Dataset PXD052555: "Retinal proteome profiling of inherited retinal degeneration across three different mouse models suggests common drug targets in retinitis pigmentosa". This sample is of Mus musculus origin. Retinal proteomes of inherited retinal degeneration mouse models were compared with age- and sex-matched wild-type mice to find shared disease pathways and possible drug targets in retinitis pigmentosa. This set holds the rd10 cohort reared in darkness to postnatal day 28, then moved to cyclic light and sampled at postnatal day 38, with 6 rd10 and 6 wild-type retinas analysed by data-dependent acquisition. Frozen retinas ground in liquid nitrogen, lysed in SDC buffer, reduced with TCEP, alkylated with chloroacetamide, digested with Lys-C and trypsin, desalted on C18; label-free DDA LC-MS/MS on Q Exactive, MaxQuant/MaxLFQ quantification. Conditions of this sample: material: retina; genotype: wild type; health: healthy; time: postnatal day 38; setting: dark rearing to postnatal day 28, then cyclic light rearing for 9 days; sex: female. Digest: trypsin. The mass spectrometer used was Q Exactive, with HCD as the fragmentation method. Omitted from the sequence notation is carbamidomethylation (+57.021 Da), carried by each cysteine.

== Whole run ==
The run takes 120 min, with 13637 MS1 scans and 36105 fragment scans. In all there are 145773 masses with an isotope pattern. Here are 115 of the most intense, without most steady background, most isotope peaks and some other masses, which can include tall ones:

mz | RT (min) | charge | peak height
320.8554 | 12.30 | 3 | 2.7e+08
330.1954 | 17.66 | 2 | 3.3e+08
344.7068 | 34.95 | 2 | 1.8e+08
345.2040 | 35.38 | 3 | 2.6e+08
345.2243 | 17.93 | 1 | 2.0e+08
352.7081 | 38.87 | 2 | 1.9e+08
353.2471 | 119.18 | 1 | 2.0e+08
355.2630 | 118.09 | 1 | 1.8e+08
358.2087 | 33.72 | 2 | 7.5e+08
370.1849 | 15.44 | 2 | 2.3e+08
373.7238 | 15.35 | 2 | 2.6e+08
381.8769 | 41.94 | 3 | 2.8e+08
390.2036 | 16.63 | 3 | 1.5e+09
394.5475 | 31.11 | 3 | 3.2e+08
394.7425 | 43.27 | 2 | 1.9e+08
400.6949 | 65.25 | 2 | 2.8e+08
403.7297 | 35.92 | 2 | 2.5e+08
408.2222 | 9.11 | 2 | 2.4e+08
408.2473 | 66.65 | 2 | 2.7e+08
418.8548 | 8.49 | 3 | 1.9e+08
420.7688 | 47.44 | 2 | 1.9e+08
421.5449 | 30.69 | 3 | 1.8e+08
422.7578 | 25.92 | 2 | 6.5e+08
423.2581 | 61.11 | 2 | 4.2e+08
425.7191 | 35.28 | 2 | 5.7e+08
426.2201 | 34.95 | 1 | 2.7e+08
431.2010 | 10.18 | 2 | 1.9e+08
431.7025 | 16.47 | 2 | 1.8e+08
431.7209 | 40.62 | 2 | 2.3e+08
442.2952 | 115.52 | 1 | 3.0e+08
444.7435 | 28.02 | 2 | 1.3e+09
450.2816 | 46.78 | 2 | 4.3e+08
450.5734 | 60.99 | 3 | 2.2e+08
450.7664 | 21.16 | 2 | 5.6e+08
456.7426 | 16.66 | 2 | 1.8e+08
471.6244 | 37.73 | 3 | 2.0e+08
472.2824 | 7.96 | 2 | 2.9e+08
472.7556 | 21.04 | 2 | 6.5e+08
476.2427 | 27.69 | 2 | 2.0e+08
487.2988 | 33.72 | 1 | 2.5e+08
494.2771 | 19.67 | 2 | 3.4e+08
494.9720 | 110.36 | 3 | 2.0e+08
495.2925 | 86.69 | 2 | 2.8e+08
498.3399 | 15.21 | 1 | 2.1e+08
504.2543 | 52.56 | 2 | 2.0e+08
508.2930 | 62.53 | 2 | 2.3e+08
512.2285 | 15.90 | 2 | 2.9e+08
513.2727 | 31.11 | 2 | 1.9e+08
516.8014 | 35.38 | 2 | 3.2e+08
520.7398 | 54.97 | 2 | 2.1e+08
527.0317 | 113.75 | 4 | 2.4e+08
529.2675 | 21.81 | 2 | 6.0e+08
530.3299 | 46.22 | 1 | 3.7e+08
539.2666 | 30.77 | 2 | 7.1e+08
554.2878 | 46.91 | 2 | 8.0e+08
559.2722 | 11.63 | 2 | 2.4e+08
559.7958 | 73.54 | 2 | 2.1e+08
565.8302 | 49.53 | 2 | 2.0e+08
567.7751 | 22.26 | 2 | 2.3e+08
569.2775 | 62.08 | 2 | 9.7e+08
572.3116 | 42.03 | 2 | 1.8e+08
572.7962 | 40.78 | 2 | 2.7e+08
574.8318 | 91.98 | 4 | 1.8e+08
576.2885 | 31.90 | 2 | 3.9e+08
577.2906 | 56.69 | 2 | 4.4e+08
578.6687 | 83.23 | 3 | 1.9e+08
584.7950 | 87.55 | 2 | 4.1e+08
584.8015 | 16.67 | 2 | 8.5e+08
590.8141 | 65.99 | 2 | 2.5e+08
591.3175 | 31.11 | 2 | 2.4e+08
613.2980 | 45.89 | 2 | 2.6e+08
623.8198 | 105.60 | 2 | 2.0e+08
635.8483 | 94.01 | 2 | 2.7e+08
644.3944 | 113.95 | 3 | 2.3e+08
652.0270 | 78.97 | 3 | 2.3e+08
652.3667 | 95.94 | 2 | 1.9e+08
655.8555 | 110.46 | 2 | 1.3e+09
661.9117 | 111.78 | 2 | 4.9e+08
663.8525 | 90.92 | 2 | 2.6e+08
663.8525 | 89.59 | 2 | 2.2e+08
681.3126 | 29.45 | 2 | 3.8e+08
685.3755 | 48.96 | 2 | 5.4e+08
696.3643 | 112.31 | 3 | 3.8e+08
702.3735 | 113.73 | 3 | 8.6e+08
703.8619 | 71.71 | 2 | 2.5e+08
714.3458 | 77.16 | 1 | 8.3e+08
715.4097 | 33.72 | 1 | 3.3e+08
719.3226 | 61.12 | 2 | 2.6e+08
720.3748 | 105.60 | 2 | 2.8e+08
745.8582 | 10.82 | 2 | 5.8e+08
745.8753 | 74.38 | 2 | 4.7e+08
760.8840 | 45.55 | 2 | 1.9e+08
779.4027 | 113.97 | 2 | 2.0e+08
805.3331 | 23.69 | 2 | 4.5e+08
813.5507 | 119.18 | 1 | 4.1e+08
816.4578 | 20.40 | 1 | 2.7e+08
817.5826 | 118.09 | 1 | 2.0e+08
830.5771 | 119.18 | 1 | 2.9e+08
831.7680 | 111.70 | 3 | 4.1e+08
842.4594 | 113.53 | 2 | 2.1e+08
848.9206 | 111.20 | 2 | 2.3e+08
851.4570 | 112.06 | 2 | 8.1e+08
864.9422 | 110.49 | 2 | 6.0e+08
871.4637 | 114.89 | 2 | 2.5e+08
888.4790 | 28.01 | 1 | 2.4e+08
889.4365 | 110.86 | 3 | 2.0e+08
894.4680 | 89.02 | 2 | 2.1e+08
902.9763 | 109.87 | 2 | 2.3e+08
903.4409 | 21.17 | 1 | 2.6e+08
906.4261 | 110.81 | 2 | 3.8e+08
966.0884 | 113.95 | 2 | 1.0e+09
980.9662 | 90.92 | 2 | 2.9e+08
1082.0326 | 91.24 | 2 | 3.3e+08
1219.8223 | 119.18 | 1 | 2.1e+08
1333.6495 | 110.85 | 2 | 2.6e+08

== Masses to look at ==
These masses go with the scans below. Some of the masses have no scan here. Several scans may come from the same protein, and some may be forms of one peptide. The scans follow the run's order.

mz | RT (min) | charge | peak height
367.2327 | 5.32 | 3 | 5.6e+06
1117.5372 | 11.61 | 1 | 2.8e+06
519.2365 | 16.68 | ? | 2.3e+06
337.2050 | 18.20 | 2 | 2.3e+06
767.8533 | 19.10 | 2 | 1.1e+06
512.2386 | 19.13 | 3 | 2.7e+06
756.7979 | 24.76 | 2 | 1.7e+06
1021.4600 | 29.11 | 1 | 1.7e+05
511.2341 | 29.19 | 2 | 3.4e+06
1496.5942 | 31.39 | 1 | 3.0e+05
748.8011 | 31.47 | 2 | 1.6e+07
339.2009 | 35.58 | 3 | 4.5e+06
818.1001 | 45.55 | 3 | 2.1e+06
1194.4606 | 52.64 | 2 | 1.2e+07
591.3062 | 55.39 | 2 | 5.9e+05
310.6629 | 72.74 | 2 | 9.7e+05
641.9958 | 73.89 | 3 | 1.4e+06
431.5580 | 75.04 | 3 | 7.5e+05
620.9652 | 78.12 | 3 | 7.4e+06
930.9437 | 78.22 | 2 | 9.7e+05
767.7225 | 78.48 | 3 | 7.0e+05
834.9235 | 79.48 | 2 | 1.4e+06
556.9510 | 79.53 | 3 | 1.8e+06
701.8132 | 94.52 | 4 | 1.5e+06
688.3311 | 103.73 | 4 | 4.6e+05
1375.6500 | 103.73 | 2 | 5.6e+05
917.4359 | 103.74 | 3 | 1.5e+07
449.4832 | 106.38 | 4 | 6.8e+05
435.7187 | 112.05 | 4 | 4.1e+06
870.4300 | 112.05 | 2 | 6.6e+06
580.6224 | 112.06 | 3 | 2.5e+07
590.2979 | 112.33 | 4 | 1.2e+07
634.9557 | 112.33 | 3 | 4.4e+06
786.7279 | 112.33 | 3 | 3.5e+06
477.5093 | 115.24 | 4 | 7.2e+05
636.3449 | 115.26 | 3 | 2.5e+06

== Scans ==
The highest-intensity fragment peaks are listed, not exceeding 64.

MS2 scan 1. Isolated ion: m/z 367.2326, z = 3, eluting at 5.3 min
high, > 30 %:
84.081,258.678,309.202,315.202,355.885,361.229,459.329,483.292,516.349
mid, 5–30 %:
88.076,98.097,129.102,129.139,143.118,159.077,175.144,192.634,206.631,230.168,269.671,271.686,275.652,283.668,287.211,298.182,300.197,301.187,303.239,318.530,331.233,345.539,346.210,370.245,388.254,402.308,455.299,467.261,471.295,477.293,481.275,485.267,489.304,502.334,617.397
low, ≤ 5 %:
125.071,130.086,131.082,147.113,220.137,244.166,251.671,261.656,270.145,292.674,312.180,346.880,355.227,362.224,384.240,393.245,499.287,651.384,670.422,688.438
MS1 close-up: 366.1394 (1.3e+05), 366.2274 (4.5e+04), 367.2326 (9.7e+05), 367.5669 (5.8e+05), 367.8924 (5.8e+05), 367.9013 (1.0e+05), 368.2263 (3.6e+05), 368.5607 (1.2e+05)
Peak assignments:
- 147.113: y1 +K
- 459.329: y4 +ALK
- 230.168: y4²⁺
- 516.349: y5 +G
- 258.678: y5²⁺
- 292.674: b5²⁺
- 477.293: b9²⁺
- 129.102: y1-H2O
- 130.086: y1-NH3
- 283.668: b5-H2O²⁺
- 312.180: b6-H2O²⁺
- 361.229: parent-H2O³⁺
- 370.245: int GALK
- 84.081: immonium K-NH3
Proposed sequence: NKEVLGALKK
ID confidence: 30%

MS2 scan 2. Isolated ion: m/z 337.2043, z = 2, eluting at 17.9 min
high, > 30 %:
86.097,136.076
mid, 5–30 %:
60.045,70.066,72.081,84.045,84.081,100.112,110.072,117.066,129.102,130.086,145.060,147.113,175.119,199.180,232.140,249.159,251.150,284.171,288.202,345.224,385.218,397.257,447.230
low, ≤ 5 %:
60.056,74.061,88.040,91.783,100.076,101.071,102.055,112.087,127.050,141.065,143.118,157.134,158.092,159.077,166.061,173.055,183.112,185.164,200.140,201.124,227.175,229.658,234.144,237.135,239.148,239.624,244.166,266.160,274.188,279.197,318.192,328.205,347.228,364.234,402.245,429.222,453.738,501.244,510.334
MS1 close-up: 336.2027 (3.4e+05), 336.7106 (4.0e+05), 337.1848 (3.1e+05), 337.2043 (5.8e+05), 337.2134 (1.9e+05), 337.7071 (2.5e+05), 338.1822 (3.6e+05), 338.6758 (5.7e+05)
Peak assignments: none made
Proposed sequence: unknown

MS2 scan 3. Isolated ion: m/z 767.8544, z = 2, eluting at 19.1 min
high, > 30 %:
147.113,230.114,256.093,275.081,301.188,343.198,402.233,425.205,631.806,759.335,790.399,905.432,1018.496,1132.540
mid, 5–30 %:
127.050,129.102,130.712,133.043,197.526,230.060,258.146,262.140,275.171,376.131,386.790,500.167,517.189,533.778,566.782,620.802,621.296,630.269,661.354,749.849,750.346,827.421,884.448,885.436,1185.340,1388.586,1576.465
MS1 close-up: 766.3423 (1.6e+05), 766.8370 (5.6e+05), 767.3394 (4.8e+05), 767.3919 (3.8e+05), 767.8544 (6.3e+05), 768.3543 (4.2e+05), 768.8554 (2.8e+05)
Peak assignments:
- 147.113: y1 +K
- 275.171: y2 +Q
- 661.354: y5 +TRE
- 790.399: y6 +E
- 905.432: y7 +D
- 1018.496: y8 +L
- 1132.540: y9 +N
- 566.782: y9²⁺
- 517.189: b5
- 630.269: b6 +L
- 1388.586: b12
- 129.102: y1-H2O
- 258.146: y2-NH3
- 127.050: b2-H2O
- 256.093: b3-H2O
- 500.167: b5-NH3
- 759.335: parent-NH3²⁺
Proposed sequence: GSEENLDETREQK
ID confidence: 99%
Probable co-eluting peptide: CNTGSEGPEAQTPGK, 2+, precursor 766.84. Ions: b2 275.081, y3 301.188, y4 402.233, y8 827.421, y9 884.448

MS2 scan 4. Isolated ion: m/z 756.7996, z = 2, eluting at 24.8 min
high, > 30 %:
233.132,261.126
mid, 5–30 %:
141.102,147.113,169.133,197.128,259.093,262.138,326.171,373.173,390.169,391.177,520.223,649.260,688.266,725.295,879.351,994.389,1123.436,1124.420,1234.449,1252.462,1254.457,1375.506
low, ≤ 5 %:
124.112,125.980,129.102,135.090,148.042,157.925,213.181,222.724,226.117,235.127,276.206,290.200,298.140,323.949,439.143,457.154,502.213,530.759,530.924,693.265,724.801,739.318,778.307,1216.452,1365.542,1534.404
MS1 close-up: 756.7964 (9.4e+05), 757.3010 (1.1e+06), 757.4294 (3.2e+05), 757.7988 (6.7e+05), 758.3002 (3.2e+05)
Peak assignments:
- 147.113: y1 +K
- 262.138: y2 +D
- 391.177: y3 +E
- 520.223: y4 +E
- 649.260: y5 +E
- 778.307: y6 +E
- 879.351: y7 +T
- 994.389: y8 +D
- 1123.436: y9 +E
- 1252.462: y10 +E
- 1365.542: y11 +I
- 261.126: b2 +M[Oxidation]I
- 390.169: b3 +E
- 129.102: y1-H2O
- 373.173: y3-H2O
- 502.213: y4-H2O
- 1234.449: y10-H2O
- 197.128: b2-CH4SO
- 326.171: b3-CH4SO
- 233.132: a2
- 259.093: int EE
Proposed sequence: M[Oxidation]IEEDTEEEEDK
ID confidence: 99%

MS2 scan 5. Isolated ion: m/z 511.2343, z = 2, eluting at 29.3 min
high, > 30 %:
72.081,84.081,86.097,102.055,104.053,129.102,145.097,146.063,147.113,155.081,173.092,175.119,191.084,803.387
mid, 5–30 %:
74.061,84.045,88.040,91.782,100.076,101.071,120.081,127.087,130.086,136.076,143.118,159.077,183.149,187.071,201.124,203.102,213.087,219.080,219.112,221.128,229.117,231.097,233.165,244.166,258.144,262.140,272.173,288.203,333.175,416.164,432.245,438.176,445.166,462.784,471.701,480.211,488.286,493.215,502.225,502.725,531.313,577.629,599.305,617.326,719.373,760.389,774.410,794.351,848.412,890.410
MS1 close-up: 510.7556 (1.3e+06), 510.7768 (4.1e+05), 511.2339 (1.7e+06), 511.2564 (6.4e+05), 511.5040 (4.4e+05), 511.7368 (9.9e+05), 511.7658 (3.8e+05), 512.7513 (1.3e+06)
Peak assignments:
- 175.119: y1 +R
- 288.203: y2 +I
- 488.286: y4 +AE
- 617.326: y5 +E
- 803.387: y7 +GE
- 219.080: b2 +MS
- 191.084: a2
- 502.225: parent-H2O²⁺
- 502.725: parent-NH3²⁺
- 84.045: immonium E-H2O
- 86.097: immonium L/I
- 102.055: immonium E
- 104.053: immonium M
Proposed sequence: MSGEEAEIR
ID confidence: 99%
Probable co-eluting peptide: ATEGMVVADK, 2+, precursor 510.76. Ions: y1 147.113, b2 173.092, y2 262.140, y3 333.175, y4 432.245, y5 531.313, y7 719.373

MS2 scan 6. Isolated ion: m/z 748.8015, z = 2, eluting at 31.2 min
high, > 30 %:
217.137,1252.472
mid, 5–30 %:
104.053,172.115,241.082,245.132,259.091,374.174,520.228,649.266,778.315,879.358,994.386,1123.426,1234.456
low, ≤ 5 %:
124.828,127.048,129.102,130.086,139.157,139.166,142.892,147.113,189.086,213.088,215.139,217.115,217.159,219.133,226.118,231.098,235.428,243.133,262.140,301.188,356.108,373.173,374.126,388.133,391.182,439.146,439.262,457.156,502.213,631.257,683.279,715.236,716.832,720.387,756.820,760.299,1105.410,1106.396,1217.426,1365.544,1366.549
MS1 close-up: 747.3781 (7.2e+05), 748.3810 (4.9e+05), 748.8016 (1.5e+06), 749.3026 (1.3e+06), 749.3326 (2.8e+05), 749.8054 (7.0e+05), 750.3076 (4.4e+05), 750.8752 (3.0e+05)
Relative to scan 4, the neutral mass is about 16.00 Da lighter. Shared peaks include scan 4's y4, y5, y6, y7, y8, y9, y10 and y11. Moved by the same mass: scan 4's b2 to 245.132, b3 to 374.174.
Peak assignments:
- 147.113: y1 +K
- 262.140: y2 +D
- 391.182: y3 +E
- 520.228: y4 +E
- 649.266: y5 +E
- 778.315: y6 +E
- 879.358: y7 +T
- 994.386: y8 +D
- 1123.426: y9 +E
- 1252.472: y10 +E
- 1365.544: y11 +I
- 683.279: y11²⁺
- 245.132: b2 +MI
- 374.174: b3 +E
- 129.102: y1-H2O
- 130.086: y1-NH3
- 373.173: y3-H2O
- 502.213: y4-H2O
- 631.257: y5-H2O
- 760.299: y6-H2O
- 1105.410: y9-H2O
- 1106.396: y9-NH3
- 1234.456: y10-H2O
- 217.137: a2
- 213.088: int TE-H2O
- 215.139: int IE-CO
- 231.098: int TE
- 241.082: int EE-H2O
- 243.133: int IE
- 259.091: int EE
- 388.133: int EEE
- 104.053: immonium M
- 1366.549: y11 M+1
Proposed sequence: MIEEDTEEEEDK
ID confidence: 99%

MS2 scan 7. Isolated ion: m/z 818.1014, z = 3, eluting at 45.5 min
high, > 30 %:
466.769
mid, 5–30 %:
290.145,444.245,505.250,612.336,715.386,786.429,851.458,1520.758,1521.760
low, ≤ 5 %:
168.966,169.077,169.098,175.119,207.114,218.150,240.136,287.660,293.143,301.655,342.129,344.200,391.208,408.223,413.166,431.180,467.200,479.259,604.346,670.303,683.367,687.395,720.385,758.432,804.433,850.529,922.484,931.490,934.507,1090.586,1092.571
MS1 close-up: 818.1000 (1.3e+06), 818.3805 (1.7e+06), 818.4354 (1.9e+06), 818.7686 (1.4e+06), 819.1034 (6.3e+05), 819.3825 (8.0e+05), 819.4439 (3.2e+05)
Peak assignments: none made
Proposed sequence: none found

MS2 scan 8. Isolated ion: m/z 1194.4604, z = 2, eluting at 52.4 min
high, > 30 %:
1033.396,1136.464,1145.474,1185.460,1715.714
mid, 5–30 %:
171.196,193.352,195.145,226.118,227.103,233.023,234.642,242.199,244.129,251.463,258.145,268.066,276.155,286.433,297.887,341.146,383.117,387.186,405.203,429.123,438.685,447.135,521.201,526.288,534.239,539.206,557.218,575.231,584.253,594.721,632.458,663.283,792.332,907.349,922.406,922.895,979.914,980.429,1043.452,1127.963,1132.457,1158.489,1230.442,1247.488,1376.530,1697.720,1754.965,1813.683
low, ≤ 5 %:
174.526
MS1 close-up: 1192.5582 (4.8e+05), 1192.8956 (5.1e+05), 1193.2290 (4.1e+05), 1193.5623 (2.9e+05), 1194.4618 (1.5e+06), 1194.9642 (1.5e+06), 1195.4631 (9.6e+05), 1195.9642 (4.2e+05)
Peak assignments: none made
Proposed sequence: no peptide assigned

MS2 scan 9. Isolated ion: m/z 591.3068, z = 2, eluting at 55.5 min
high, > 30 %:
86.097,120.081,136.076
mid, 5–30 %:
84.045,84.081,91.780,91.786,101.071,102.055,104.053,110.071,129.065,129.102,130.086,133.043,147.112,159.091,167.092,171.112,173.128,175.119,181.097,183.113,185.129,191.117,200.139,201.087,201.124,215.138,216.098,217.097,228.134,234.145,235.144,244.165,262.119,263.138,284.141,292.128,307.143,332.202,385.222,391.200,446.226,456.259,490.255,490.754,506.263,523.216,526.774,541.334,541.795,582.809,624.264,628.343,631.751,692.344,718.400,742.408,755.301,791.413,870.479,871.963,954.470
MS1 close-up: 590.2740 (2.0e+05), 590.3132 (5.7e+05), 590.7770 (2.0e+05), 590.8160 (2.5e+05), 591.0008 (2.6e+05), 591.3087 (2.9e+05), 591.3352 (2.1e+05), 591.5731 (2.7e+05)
Peak assignments:
- 147.112: y1 +K
- 234.145: y2 +S
- 692.344: y6
- 791.413: y7 +V
- 954.470: y8 +Y
- 129.065: b2 +GA
- 228.134: b3 +V
- 391.200: b4 +Y
- 129.102: y1-H2O
- 130.086: y1-NH3
- 101.071: a2
- 200.139: a3
- 84.045: immonium E-H2O
- 84.081: immonium K-NH3
- 86.097: immonium L/I
- 102.055: immonium E
- 136.076: immonium Y
Proposed sequence: GAVYVSEELSK
ID confidence: 99%

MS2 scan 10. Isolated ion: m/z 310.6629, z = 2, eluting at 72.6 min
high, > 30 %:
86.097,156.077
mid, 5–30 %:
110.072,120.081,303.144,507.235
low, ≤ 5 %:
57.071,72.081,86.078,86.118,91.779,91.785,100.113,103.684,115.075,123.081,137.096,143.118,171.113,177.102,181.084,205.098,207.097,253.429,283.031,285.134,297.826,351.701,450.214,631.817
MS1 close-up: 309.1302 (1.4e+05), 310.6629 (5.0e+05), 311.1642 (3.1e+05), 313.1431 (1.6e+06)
Peak assignments: none made
Proposed sequence: no reliable match

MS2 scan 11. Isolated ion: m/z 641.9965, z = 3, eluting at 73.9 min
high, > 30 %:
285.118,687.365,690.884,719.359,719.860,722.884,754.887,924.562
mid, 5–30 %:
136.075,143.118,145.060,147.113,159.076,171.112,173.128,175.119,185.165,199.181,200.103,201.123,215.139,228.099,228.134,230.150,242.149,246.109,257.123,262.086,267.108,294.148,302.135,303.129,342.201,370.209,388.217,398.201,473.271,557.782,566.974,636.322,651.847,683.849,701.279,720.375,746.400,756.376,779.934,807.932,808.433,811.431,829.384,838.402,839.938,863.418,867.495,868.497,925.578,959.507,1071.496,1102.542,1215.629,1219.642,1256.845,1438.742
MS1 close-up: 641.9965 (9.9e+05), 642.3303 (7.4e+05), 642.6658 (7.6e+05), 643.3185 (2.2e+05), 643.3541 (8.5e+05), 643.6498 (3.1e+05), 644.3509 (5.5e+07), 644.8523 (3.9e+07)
Peak assignments:
- 147.113: y1 +K
- 294.148: y2 +M[Oxidation]
- 746.400: y6
- 1219.642: y10
- 683.849: y11²⁺ +M[Oxidation]
- 719.359: y12²⁺ +A
- 754.887: y13²⁺ +A
- 811.431: y14²⁺ +I
- 839.938: y15²⁺ +G
- 145.060: b2 +SG
- 246.109: b3 +T
- 303.129: b4 +G
- 230.150: y2-CH4SO
- 651.847: y11-CH4SO²⁺
- 687.365: y12-CH4SO²⁺
- 722.884: y13-CH4SO²⁺
- 228.099: b3-H2O
- 285.118: b4-H2O
- 398.201: b5-H2O
- 636.322: parent-NH3³⁺
- 242.149: int GIA
- 719.860: y12²⁺ M+1
Proposed sequence: SGTGIAAM[Oxidation]SVMRPELIM[Oxidation]K
ID confidence: 90%
Alternative assignments: SGTGIAAMSVM[Oxidation]RPELIM[Oxidation]K (10%)
The fragments leave the site open.

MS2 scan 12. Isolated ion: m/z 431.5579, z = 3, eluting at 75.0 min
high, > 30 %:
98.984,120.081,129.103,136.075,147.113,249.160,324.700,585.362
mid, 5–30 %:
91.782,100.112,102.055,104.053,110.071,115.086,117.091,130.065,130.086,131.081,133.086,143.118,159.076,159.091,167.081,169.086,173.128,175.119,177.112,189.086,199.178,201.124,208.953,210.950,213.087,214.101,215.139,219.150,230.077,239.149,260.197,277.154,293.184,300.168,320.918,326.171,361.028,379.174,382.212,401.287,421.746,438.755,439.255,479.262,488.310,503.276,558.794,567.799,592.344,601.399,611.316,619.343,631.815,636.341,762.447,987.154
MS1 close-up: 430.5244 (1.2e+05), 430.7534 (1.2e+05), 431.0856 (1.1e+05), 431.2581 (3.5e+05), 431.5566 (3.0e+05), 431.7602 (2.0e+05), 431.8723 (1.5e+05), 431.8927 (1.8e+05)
Peak assignments:
- 175.119: y1 +R
- 324.700: y5²⁺
- 382.212: y6²⁺ +D
- 438.755: y7²⁺ +L
- 503.276: y8²⁺ +E
- 567.799: y9²⁺ +E
- 611.316: y10²⁺ +S
- 159.076: b2 +AS
- 558.794: y9-H2O²⁺
- 131.081: a2
- 102.055: immonium E
- 120.081: immonium F
Proposed sequence: ASEELDGLFRR
ID confidence: 99%

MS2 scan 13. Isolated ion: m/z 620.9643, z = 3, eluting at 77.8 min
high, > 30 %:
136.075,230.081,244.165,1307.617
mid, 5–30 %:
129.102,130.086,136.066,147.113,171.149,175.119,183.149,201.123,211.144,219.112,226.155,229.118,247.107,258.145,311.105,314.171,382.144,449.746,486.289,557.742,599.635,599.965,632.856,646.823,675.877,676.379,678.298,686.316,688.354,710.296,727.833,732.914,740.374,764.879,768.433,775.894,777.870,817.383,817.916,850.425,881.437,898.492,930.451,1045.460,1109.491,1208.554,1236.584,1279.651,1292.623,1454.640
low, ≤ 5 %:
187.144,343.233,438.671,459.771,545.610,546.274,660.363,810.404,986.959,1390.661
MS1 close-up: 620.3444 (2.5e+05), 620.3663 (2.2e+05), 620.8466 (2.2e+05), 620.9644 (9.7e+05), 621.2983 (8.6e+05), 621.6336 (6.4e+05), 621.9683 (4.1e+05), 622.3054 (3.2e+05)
Peak assignments:
- 147.113: y1 +K
- 244.165: y2 +P
- 343.233: y3 +V
- 660.363: y11²⁺
- 740.374: y12²⁺ +C
- 775.894: y13²⁺ +A
- 311.105: b2 +YM[Oxidation]
- 382.144: b3 +A
- 710.296: b11²⁺
- 129.102: y1-H2O
- 130.086: y1-NH3
- 226.155: y2-H2O
- 247.107: b2-CH4SO
- 599.635: parent-CH4SO³⁺
- 314.171: int DVV
- 136.075: immonium Y
Proposed sequence: YM[Oxidation]ACCLLYRGDVVPK
ID confidence: 99%

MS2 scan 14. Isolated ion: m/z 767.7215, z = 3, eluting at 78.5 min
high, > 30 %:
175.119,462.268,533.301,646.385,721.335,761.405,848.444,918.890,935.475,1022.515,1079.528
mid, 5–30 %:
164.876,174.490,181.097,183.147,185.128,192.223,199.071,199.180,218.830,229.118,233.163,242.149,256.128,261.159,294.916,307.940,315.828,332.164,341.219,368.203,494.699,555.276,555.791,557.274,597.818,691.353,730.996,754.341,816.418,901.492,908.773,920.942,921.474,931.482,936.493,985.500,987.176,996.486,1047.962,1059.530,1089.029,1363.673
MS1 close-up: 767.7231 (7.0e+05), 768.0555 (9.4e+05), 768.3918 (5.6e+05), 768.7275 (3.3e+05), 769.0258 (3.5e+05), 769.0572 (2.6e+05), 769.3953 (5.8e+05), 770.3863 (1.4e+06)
Peak assignments:
- 175.119: y1 +R
- 462.268: y4 +STV
- 533.301: y5 +A
- 646.385: y6 +L
- 761.405: y7 +D
- 848.444: y8 +S
- 935.475: y9 +S
- 1022.515: y10 +S
- 1079.528: y11 +G
- 1363.673: y14 +GNL
- 985.500: y19²⁺
- 185.128: b2 +LA
- 332.164: b3 +M[Oxidation]
- 555.276: b10²⁺
- 229.118: int DL
- 242.149: int LQ
Proposed sequence: LAM[Oxidation]LQEHVGNLGSSSDLASTVR
ID confidence: 99%

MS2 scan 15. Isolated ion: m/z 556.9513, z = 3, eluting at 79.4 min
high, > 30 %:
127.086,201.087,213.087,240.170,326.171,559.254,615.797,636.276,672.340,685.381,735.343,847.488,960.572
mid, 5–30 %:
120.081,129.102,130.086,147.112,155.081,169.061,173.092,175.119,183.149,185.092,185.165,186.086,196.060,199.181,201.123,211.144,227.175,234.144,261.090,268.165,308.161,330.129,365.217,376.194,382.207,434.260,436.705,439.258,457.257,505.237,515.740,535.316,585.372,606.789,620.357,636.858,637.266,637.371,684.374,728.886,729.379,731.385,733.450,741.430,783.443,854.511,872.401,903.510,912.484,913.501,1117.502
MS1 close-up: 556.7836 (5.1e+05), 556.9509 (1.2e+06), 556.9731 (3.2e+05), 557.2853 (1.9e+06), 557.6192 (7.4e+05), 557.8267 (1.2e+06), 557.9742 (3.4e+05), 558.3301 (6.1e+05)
Peak assignments:
- 175.119: y1 +R
- 376.194: y4 +GSG
- 505.237: y5 +E
- 636.276: y6 +M
- 735.343: y7 +V
- 872.401: y8 +H
- 436.705: y8²⁺
- 515.740: y10²⁺ +GT
- 1117.502: y11 +S
- 559.254: y11²⁺
- 615.797: y12²⁺ +L
- 672.340: y13²⁺ +L
- 728.886: y14²⁺ +L
- 213.087: b2 +DP
- 326.171: b3 +L
- 439.258: b4 +L
- 606.789: y12-H2O²⁺
- 308.161: b3-H2O
- 185.092: a2
Proposed sequence: DPLLLSGTHVMEGSGR
ID confidence: 99%

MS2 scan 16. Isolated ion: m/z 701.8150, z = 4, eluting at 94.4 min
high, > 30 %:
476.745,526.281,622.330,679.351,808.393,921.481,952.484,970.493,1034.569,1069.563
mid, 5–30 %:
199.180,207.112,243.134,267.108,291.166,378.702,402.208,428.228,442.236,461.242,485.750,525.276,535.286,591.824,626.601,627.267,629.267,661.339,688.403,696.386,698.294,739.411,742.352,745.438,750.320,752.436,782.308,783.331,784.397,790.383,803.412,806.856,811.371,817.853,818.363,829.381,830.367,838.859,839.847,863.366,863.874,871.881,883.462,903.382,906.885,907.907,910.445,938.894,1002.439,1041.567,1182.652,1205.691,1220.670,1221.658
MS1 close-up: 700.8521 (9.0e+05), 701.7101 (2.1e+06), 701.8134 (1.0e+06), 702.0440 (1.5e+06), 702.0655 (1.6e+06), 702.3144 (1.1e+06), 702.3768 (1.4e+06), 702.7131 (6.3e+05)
Peak assignments:
- 803.412: y7
- 402.208: y7²⁺
- 782.308: y13²⁺
- 838.859: y14²⁺ +I
- 903.382: y15²⁺ +E
- 938.894: y16²⁺ +A
- 629.267: b5
- 742.352: b6 +L
- 829.381: b7 +S
- 739.411: y7-CH4SO
- 750.320: y13-CH4SO²⁺
- 806.856: y14-CH4SO²⁺
- 811.371: b7-H2O
- 910.445: b8-H2O
- 207.112: a2
Proposed sequence: AYHEQLSVAEITNACFEPANQM[Oxidation]VK with a potassium ion in place of a proton (+37.956 Da) (unlocalised)
ID confidence: 35%
Alternative assignments: AYHEQLSVAEITNACFEP[Oxidation]ANQMVK, carrying a potassium ion in place of a proton (+37.956 Da) at an undetermined site (5%)
The fragments leave the site open.

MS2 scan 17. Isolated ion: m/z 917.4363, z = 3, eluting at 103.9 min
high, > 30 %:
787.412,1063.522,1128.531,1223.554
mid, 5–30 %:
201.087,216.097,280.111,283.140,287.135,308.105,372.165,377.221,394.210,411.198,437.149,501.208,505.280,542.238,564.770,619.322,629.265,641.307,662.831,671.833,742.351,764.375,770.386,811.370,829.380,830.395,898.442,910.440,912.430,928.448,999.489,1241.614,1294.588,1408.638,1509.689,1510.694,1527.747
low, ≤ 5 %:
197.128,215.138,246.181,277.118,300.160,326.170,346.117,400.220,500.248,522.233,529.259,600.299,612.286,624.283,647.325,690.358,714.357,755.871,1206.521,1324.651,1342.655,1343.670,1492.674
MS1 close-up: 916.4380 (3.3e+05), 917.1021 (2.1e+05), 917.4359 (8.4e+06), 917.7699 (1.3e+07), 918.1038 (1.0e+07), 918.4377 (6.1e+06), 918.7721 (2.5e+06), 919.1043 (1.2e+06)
Peak assignments:
- 246.181: y2 +VK
- 377.221: y3 +M
- 505.280: y4 +Q
- 619.322: y5 +N
- 690.358: y6 +A
- 787.412: y7 +P
- 394.210: y7²⁺
- 1063.522: y9 +FE
- 1223.554: y10 +C
- 612.286: y10²⁺
- 1294.588: y11 +A
- 1408.638: y12 +N
- 1509.689: y13 +T
- 372.165: b3 +AYH
- 501.208: b4 +E
- 629.265: b5 +Q
- 742.351: b6 +L
- 829.380: b7 +S
- 928.448: b8 +V
- 999.489: b9 +A
- 500.248: b9²⁺
- 1128.531: b10 +E
- 564.770: b10²⁺
- 1241.614: b11 +I
- 1342.655: b12 +T
- 671.833: b12²⁺
- 1527.747: b14 +NA
- 764.375: b14²⁺
- 770.386: y7-NH3
- 898.442: y8-H2O
- 1206.521: y10-NH3
- 811.370: b7-H2O
- 910.440: b8-H2O
- 1324.651: b12-H2O
- 662.831: b12-H2O²⁺
- 714.357: a6
- 197.128: int IT-H2O
- 201.087: int AE
- 215.138: int IT
- 216.097: int TN
- 277.118: int FE
- 280.111: int CF-CO
- 283.140: int PAN
- 287.135: int TNA
- 308.105: int CF
- 346.117: int NAC
- 400.220: int ITNA
- 411.198: int PANQ
- 437.149: int CFE
- 542.238: int PANQM
- 641.307: int PANQMV
- 1343.670: b12 M+1
- 1510.694: y13 M+1
Proposed sequence: AYHEQLSVAEITNACFEPANQMVK
ID confidence: 99%

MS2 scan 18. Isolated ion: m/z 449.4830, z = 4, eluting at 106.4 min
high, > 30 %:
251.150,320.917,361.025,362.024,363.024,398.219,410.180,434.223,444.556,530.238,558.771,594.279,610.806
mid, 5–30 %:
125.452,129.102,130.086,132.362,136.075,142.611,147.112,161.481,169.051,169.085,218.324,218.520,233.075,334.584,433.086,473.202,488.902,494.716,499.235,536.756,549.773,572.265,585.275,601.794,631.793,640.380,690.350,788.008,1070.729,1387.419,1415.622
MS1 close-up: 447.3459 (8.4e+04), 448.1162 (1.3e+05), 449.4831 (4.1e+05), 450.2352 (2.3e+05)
Peak assignments:
- 147.112: y1 +K
- 585.275: y5
- 558.771: y10²⁺
- 594.279: y11²⁺ +A
- 251.150: b2 +IH
- 398.219: b3 +F
- 129.102: y1-H2O
- 130.086: y1-NH3
- 499.235: y9-H2O²⁺
- 549.773: y10-H2O²⁺
- 690.350: y13-H2O²⁺
- 136.075: immonium Y
Proposed sequence: IHFPLATYAPVISAEK, carrying a potassium ion in place of a proton (+37.956 Da) at an undetermined site
ID confidence: 40%

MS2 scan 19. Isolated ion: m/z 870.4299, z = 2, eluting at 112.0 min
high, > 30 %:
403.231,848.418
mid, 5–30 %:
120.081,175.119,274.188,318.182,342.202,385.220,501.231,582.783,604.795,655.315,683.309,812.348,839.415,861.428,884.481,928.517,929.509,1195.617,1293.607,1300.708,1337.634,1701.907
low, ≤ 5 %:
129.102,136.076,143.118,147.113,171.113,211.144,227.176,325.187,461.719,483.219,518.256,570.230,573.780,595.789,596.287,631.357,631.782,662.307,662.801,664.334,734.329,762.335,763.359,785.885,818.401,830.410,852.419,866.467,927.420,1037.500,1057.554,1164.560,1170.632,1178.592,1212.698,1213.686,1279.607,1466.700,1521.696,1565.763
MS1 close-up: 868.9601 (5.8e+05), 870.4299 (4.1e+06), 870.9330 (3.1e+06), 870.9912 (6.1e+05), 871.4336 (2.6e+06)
Peak assignments:
- 175.119: y1 +R
- 274.188: y2 +V
- 403.231: y3 +E
- 518.256: y4 +D
- 928.517: y8
- 1057.554: y9 +E
- 1170.632: y10 +L
- 662.307: y11²⁺ +D[Cation:Ca]
- 171.113: b2 +AV
- 318.182: b3 +F
- 570.230: b5 +VD[Cation:Ca]
- 683.309: b6 +L
- 812.348: b7 +E
- 1337.634: b12
- 1466.700: b13 +E
- 1565.763: b14 +V
- 385.220: y3-H2O
- 501.231: y4-NH3
- 143.118: a2
- 655.315: a6
- 861.428: parent-H2O²⁺
- 120.081: immonium F
Proposed sequence: AVFVDLEPTVIDEVR with a calcium ion in place of two protons (+37.947 Da) (unlocalised)
ID confidence: 90%

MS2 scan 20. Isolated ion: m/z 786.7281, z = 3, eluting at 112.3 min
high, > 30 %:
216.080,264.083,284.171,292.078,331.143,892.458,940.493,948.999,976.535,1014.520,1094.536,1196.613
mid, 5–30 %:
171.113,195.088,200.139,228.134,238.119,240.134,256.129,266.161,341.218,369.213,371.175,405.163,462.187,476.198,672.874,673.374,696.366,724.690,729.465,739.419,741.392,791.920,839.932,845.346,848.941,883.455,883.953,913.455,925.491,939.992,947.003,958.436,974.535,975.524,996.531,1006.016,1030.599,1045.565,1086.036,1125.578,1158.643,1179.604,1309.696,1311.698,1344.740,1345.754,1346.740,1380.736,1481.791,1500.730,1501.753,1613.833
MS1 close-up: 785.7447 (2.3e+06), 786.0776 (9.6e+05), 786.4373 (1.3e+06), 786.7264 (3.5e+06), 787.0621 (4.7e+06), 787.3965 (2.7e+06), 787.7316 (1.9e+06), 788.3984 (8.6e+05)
Peak assignments:
- 284.171: y2 +HK
- 739.419: y6
- 925.491: y7 +W
- 996.531: y8 +A
- 1125.578: y9 +E
- 1196.613: y10 +A
- 1309.696: y11 +I
- 1380.736: y12 +A
- 1481.791: y13 +T
- 741.392: y13²⁺
- 791.920: y14²⁺ +T
- 848.941: y15²⁺ +N
- 892.458: y16²⁺ +S
- 948.999: y17²⁺ +L
- 1014.520: y18²⁺ +M
- 1094.536: y19²⁺ +C
- 171.113: b2 +AV
- 331.143: b3 +C
- 462.187: b4 +M
- 266.161: y2-H2O
- 839.932: y15-H2O²⁺
- 883.455: y16-H2O²⁺
- 883.953: y16-NH3²⁺
- 939.992: y17-H2O²⁺
- 940.493: y17-NH3²⁺
- 1006.016: y18-NH3²⁺
- 264.083: int CM-CO
- 292.078: int CM
- 405.163: int CML
Proposed sequence: AVCMLSNTTAIAEAWARLDHK
ID confidence: 99%

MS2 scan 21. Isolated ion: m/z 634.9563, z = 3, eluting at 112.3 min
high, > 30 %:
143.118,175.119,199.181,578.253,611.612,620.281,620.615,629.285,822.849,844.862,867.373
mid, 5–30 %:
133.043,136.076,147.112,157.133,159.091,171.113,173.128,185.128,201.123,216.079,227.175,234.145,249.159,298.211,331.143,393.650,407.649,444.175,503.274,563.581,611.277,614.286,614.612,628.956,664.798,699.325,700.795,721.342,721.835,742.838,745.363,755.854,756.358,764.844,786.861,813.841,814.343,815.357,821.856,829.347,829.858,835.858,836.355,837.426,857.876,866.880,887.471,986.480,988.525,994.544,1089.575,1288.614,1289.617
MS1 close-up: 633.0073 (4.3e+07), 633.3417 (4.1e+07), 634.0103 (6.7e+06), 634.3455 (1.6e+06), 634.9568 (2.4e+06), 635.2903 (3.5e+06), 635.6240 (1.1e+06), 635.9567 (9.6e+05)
Peak assignments: none made
Proposed sequence: no confident match

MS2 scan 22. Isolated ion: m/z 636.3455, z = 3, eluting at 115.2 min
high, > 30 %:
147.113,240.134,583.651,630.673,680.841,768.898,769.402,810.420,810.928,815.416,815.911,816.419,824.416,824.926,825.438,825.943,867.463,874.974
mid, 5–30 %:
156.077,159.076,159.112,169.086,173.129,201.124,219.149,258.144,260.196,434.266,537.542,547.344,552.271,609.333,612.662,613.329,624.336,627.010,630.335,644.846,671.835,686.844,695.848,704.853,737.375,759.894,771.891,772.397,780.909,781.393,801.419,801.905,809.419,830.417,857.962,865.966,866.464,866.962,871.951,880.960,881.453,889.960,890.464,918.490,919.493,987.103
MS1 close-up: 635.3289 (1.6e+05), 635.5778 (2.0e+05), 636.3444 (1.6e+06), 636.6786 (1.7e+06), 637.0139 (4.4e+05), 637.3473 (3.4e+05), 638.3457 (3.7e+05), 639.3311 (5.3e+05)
Peak assignments:
- 147.113: y1 +K
- 260.196: y2 +L
- 434.266: y4 +SS
- 547.344: y5 +L
- 768.898: y15²⁺
- 825.438: y16²⁺ +L
- 874.974: y17²⁺ +V
- 583.651: y17³⁺
- 918.490: y18²⁺ +S
- 612.662: y18³⁺
- 159.076: b2 +AS
- 258.144: b3 +V
- 759.894: y15-H2O²⁺
- 865.966: y17-H2O²⁺
- 866.464: y17-NH3²⁺
- 240.134: b3-H2O
- 810.420: b9-NH3
- 630.335: parent-H2O³⁺
- 630.673: parent-NH3³⁺
- 769.402: y15²⁺ M+1
- 825.943: y16²⁺ M+1
- 866.962: y17-NH3²⁺ M+1
- 867.463: y17-NH3²⁺ M+2
Proposed sequence: ASVLGQLASLPGLDLSSLK and a potassium ion in place of a proton (+37.956 Da), position not fixed by the fragments
ID confidence: 40%

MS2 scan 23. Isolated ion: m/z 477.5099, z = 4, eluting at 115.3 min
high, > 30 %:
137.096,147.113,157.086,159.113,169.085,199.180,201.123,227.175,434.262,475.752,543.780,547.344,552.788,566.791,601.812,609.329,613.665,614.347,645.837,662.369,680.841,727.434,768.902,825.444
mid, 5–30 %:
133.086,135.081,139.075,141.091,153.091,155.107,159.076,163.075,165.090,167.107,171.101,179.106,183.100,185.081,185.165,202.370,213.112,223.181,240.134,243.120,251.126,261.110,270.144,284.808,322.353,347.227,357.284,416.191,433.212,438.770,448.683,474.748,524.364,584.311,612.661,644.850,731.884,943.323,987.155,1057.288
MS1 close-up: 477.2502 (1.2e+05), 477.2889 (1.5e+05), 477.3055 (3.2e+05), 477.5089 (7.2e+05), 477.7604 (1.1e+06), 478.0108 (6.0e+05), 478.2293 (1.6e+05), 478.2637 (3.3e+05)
Peak assignments:
- 147.113: y1 +K
- 347.227: y3 +SL
- 434.262: y4 +S
- 547.344: y5 +L
- 768.902: y15²⁺
- 825.444: y16²⁺ +L
- 159.076: b2 +AS
- 731.884: y14-NH3²⁺
- 240.134: b3-H2O
Proposed sequence: ASVLGQLASLPGLDLSSLK + a calcium ion in place of two protons (+37.947 Da) (site open)
ID confidence: 40%

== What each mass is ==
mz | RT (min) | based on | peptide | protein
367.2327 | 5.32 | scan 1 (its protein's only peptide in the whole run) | NKEVLGALKK (only a guess) | Or5ac24, if the peptide is right (rests on one peptide)
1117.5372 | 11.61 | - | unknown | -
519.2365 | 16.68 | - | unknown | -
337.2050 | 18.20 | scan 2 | unknown | -
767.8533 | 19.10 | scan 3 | GSEENLDETREQK | Add1
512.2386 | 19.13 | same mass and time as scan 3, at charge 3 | GSEENLDETREQK | Add1
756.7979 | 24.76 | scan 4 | M[Oxidation]IEEDTEEEEDK | Cplx3
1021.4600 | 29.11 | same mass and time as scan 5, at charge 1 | MSGEEAEIR | Dhx9
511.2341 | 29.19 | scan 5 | MSGEEAEIR | Dhx9
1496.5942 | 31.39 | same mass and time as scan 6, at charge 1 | MIEEDTEEEEDK | Cplx3
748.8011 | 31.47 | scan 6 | MIEEDTEEEEDK | Cplx3
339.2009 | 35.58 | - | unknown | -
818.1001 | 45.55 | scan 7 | unknown | -
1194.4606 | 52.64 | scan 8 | unknown | -
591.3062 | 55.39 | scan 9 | GAVYVSEELSK | Akap12
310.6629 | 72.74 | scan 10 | unknown | -
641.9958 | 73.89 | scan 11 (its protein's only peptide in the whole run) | SGTGIAAM[Oxidation]SVMRPELIM[Oxidation]K (site uncertain) | Atp6v0c (rests on one peptide)
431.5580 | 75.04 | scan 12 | ASEELDGLFRR | Mef2d
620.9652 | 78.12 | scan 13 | YM[Oxidation]ACCLLYRGDVVPK | Tuba1a (or a close relative)
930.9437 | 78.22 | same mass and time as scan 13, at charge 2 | YM[Oxidation]ACCLLYRGDVVPK | Tuba1a (or a close relative)
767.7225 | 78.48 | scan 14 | LAM[Oxidation]LQEHVGNLGSSSDLASTVR | Ckap4
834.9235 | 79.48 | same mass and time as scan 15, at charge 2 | DPLLLSGTHVMEGSGR | Atp2b1
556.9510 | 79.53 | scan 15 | DPLLLSGTHVMEGSGR | Atp2b1
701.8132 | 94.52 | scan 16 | AYHEQLSVAEITNACFEPANQM[Oxidation]VK and a potassium ion in place of a proton (+37.956 Da), position not fixed by the fragments (only a guess) | Tuba1a (or a close relative), if the peptide is right
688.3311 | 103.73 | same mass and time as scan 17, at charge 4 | AYHEQLSVAEITNACFEPANQMVK | Tuba1a (or a close relative)
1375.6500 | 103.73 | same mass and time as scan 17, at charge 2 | AYHEQLSVAEITNACFEPANQMVK | Tuba1a (or a close relative)
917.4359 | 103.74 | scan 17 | AYHEQLSVAEITNACFEPANQMVK | Tuba1a (or a close relative)
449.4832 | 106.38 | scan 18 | IHFPLATYAPVISAEK, carrying a potassium ion in place of a proton (+37.956 Da) at an undetermined site (only a guess) | Tuba1a (or a close relative), if the peptide is right
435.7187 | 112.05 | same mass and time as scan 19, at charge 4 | AVFVDLEPTVIDEVR with a calcium ion in place of two protons (+37.947 Da); the site is not settled | Tuba1a (or a close relative)
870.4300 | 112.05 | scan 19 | AVFVDLEPTVIDEVR + a calcium ion in place of two protons (+37.947 Da) (site open) | Tuba1a (or a close relative)
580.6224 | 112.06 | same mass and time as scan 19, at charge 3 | AVFVDLEPTVIDEVR and a calcium ion in place of two protons (+37.947 Da), position not fixed by the fragments | Tuba1a (or a close relative)
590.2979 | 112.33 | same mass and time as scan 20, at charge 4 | AVCMLSNTTAIAEAWARLDHK | Tuba1a (or a close relative)
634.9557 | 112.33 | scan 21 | unknown | -
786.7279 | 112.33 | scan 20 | AVCMLSNTTAIAEAWARLDHK | Tuba1a (or a close relative)
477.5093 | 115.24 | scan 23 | ASVLGQLASLPGLDLSSLK with a calcium ion in place of two protons (+37.947 Da) (unlocalised) (only a guess) | Cplx3, if the peptide is right
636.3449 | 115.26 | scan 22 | ASVLGQLASLPGLDLSSLK and a potassium ion in place of a proton (+37.956 Da), position not fixed by the fragments (only a guess) | Cplx3, if the peptide is right

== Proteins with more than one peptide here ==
- Scans 13, 17, 19 and 20: 4 peptides of Tubulin alpha-1A chain (Tuba1a, P68369). These scans cover residues 65-79, 281-304, 312-326 and 374-394 of its 451 residues. Each could also come from a close relative. Scans 16 and 18 may belong here too.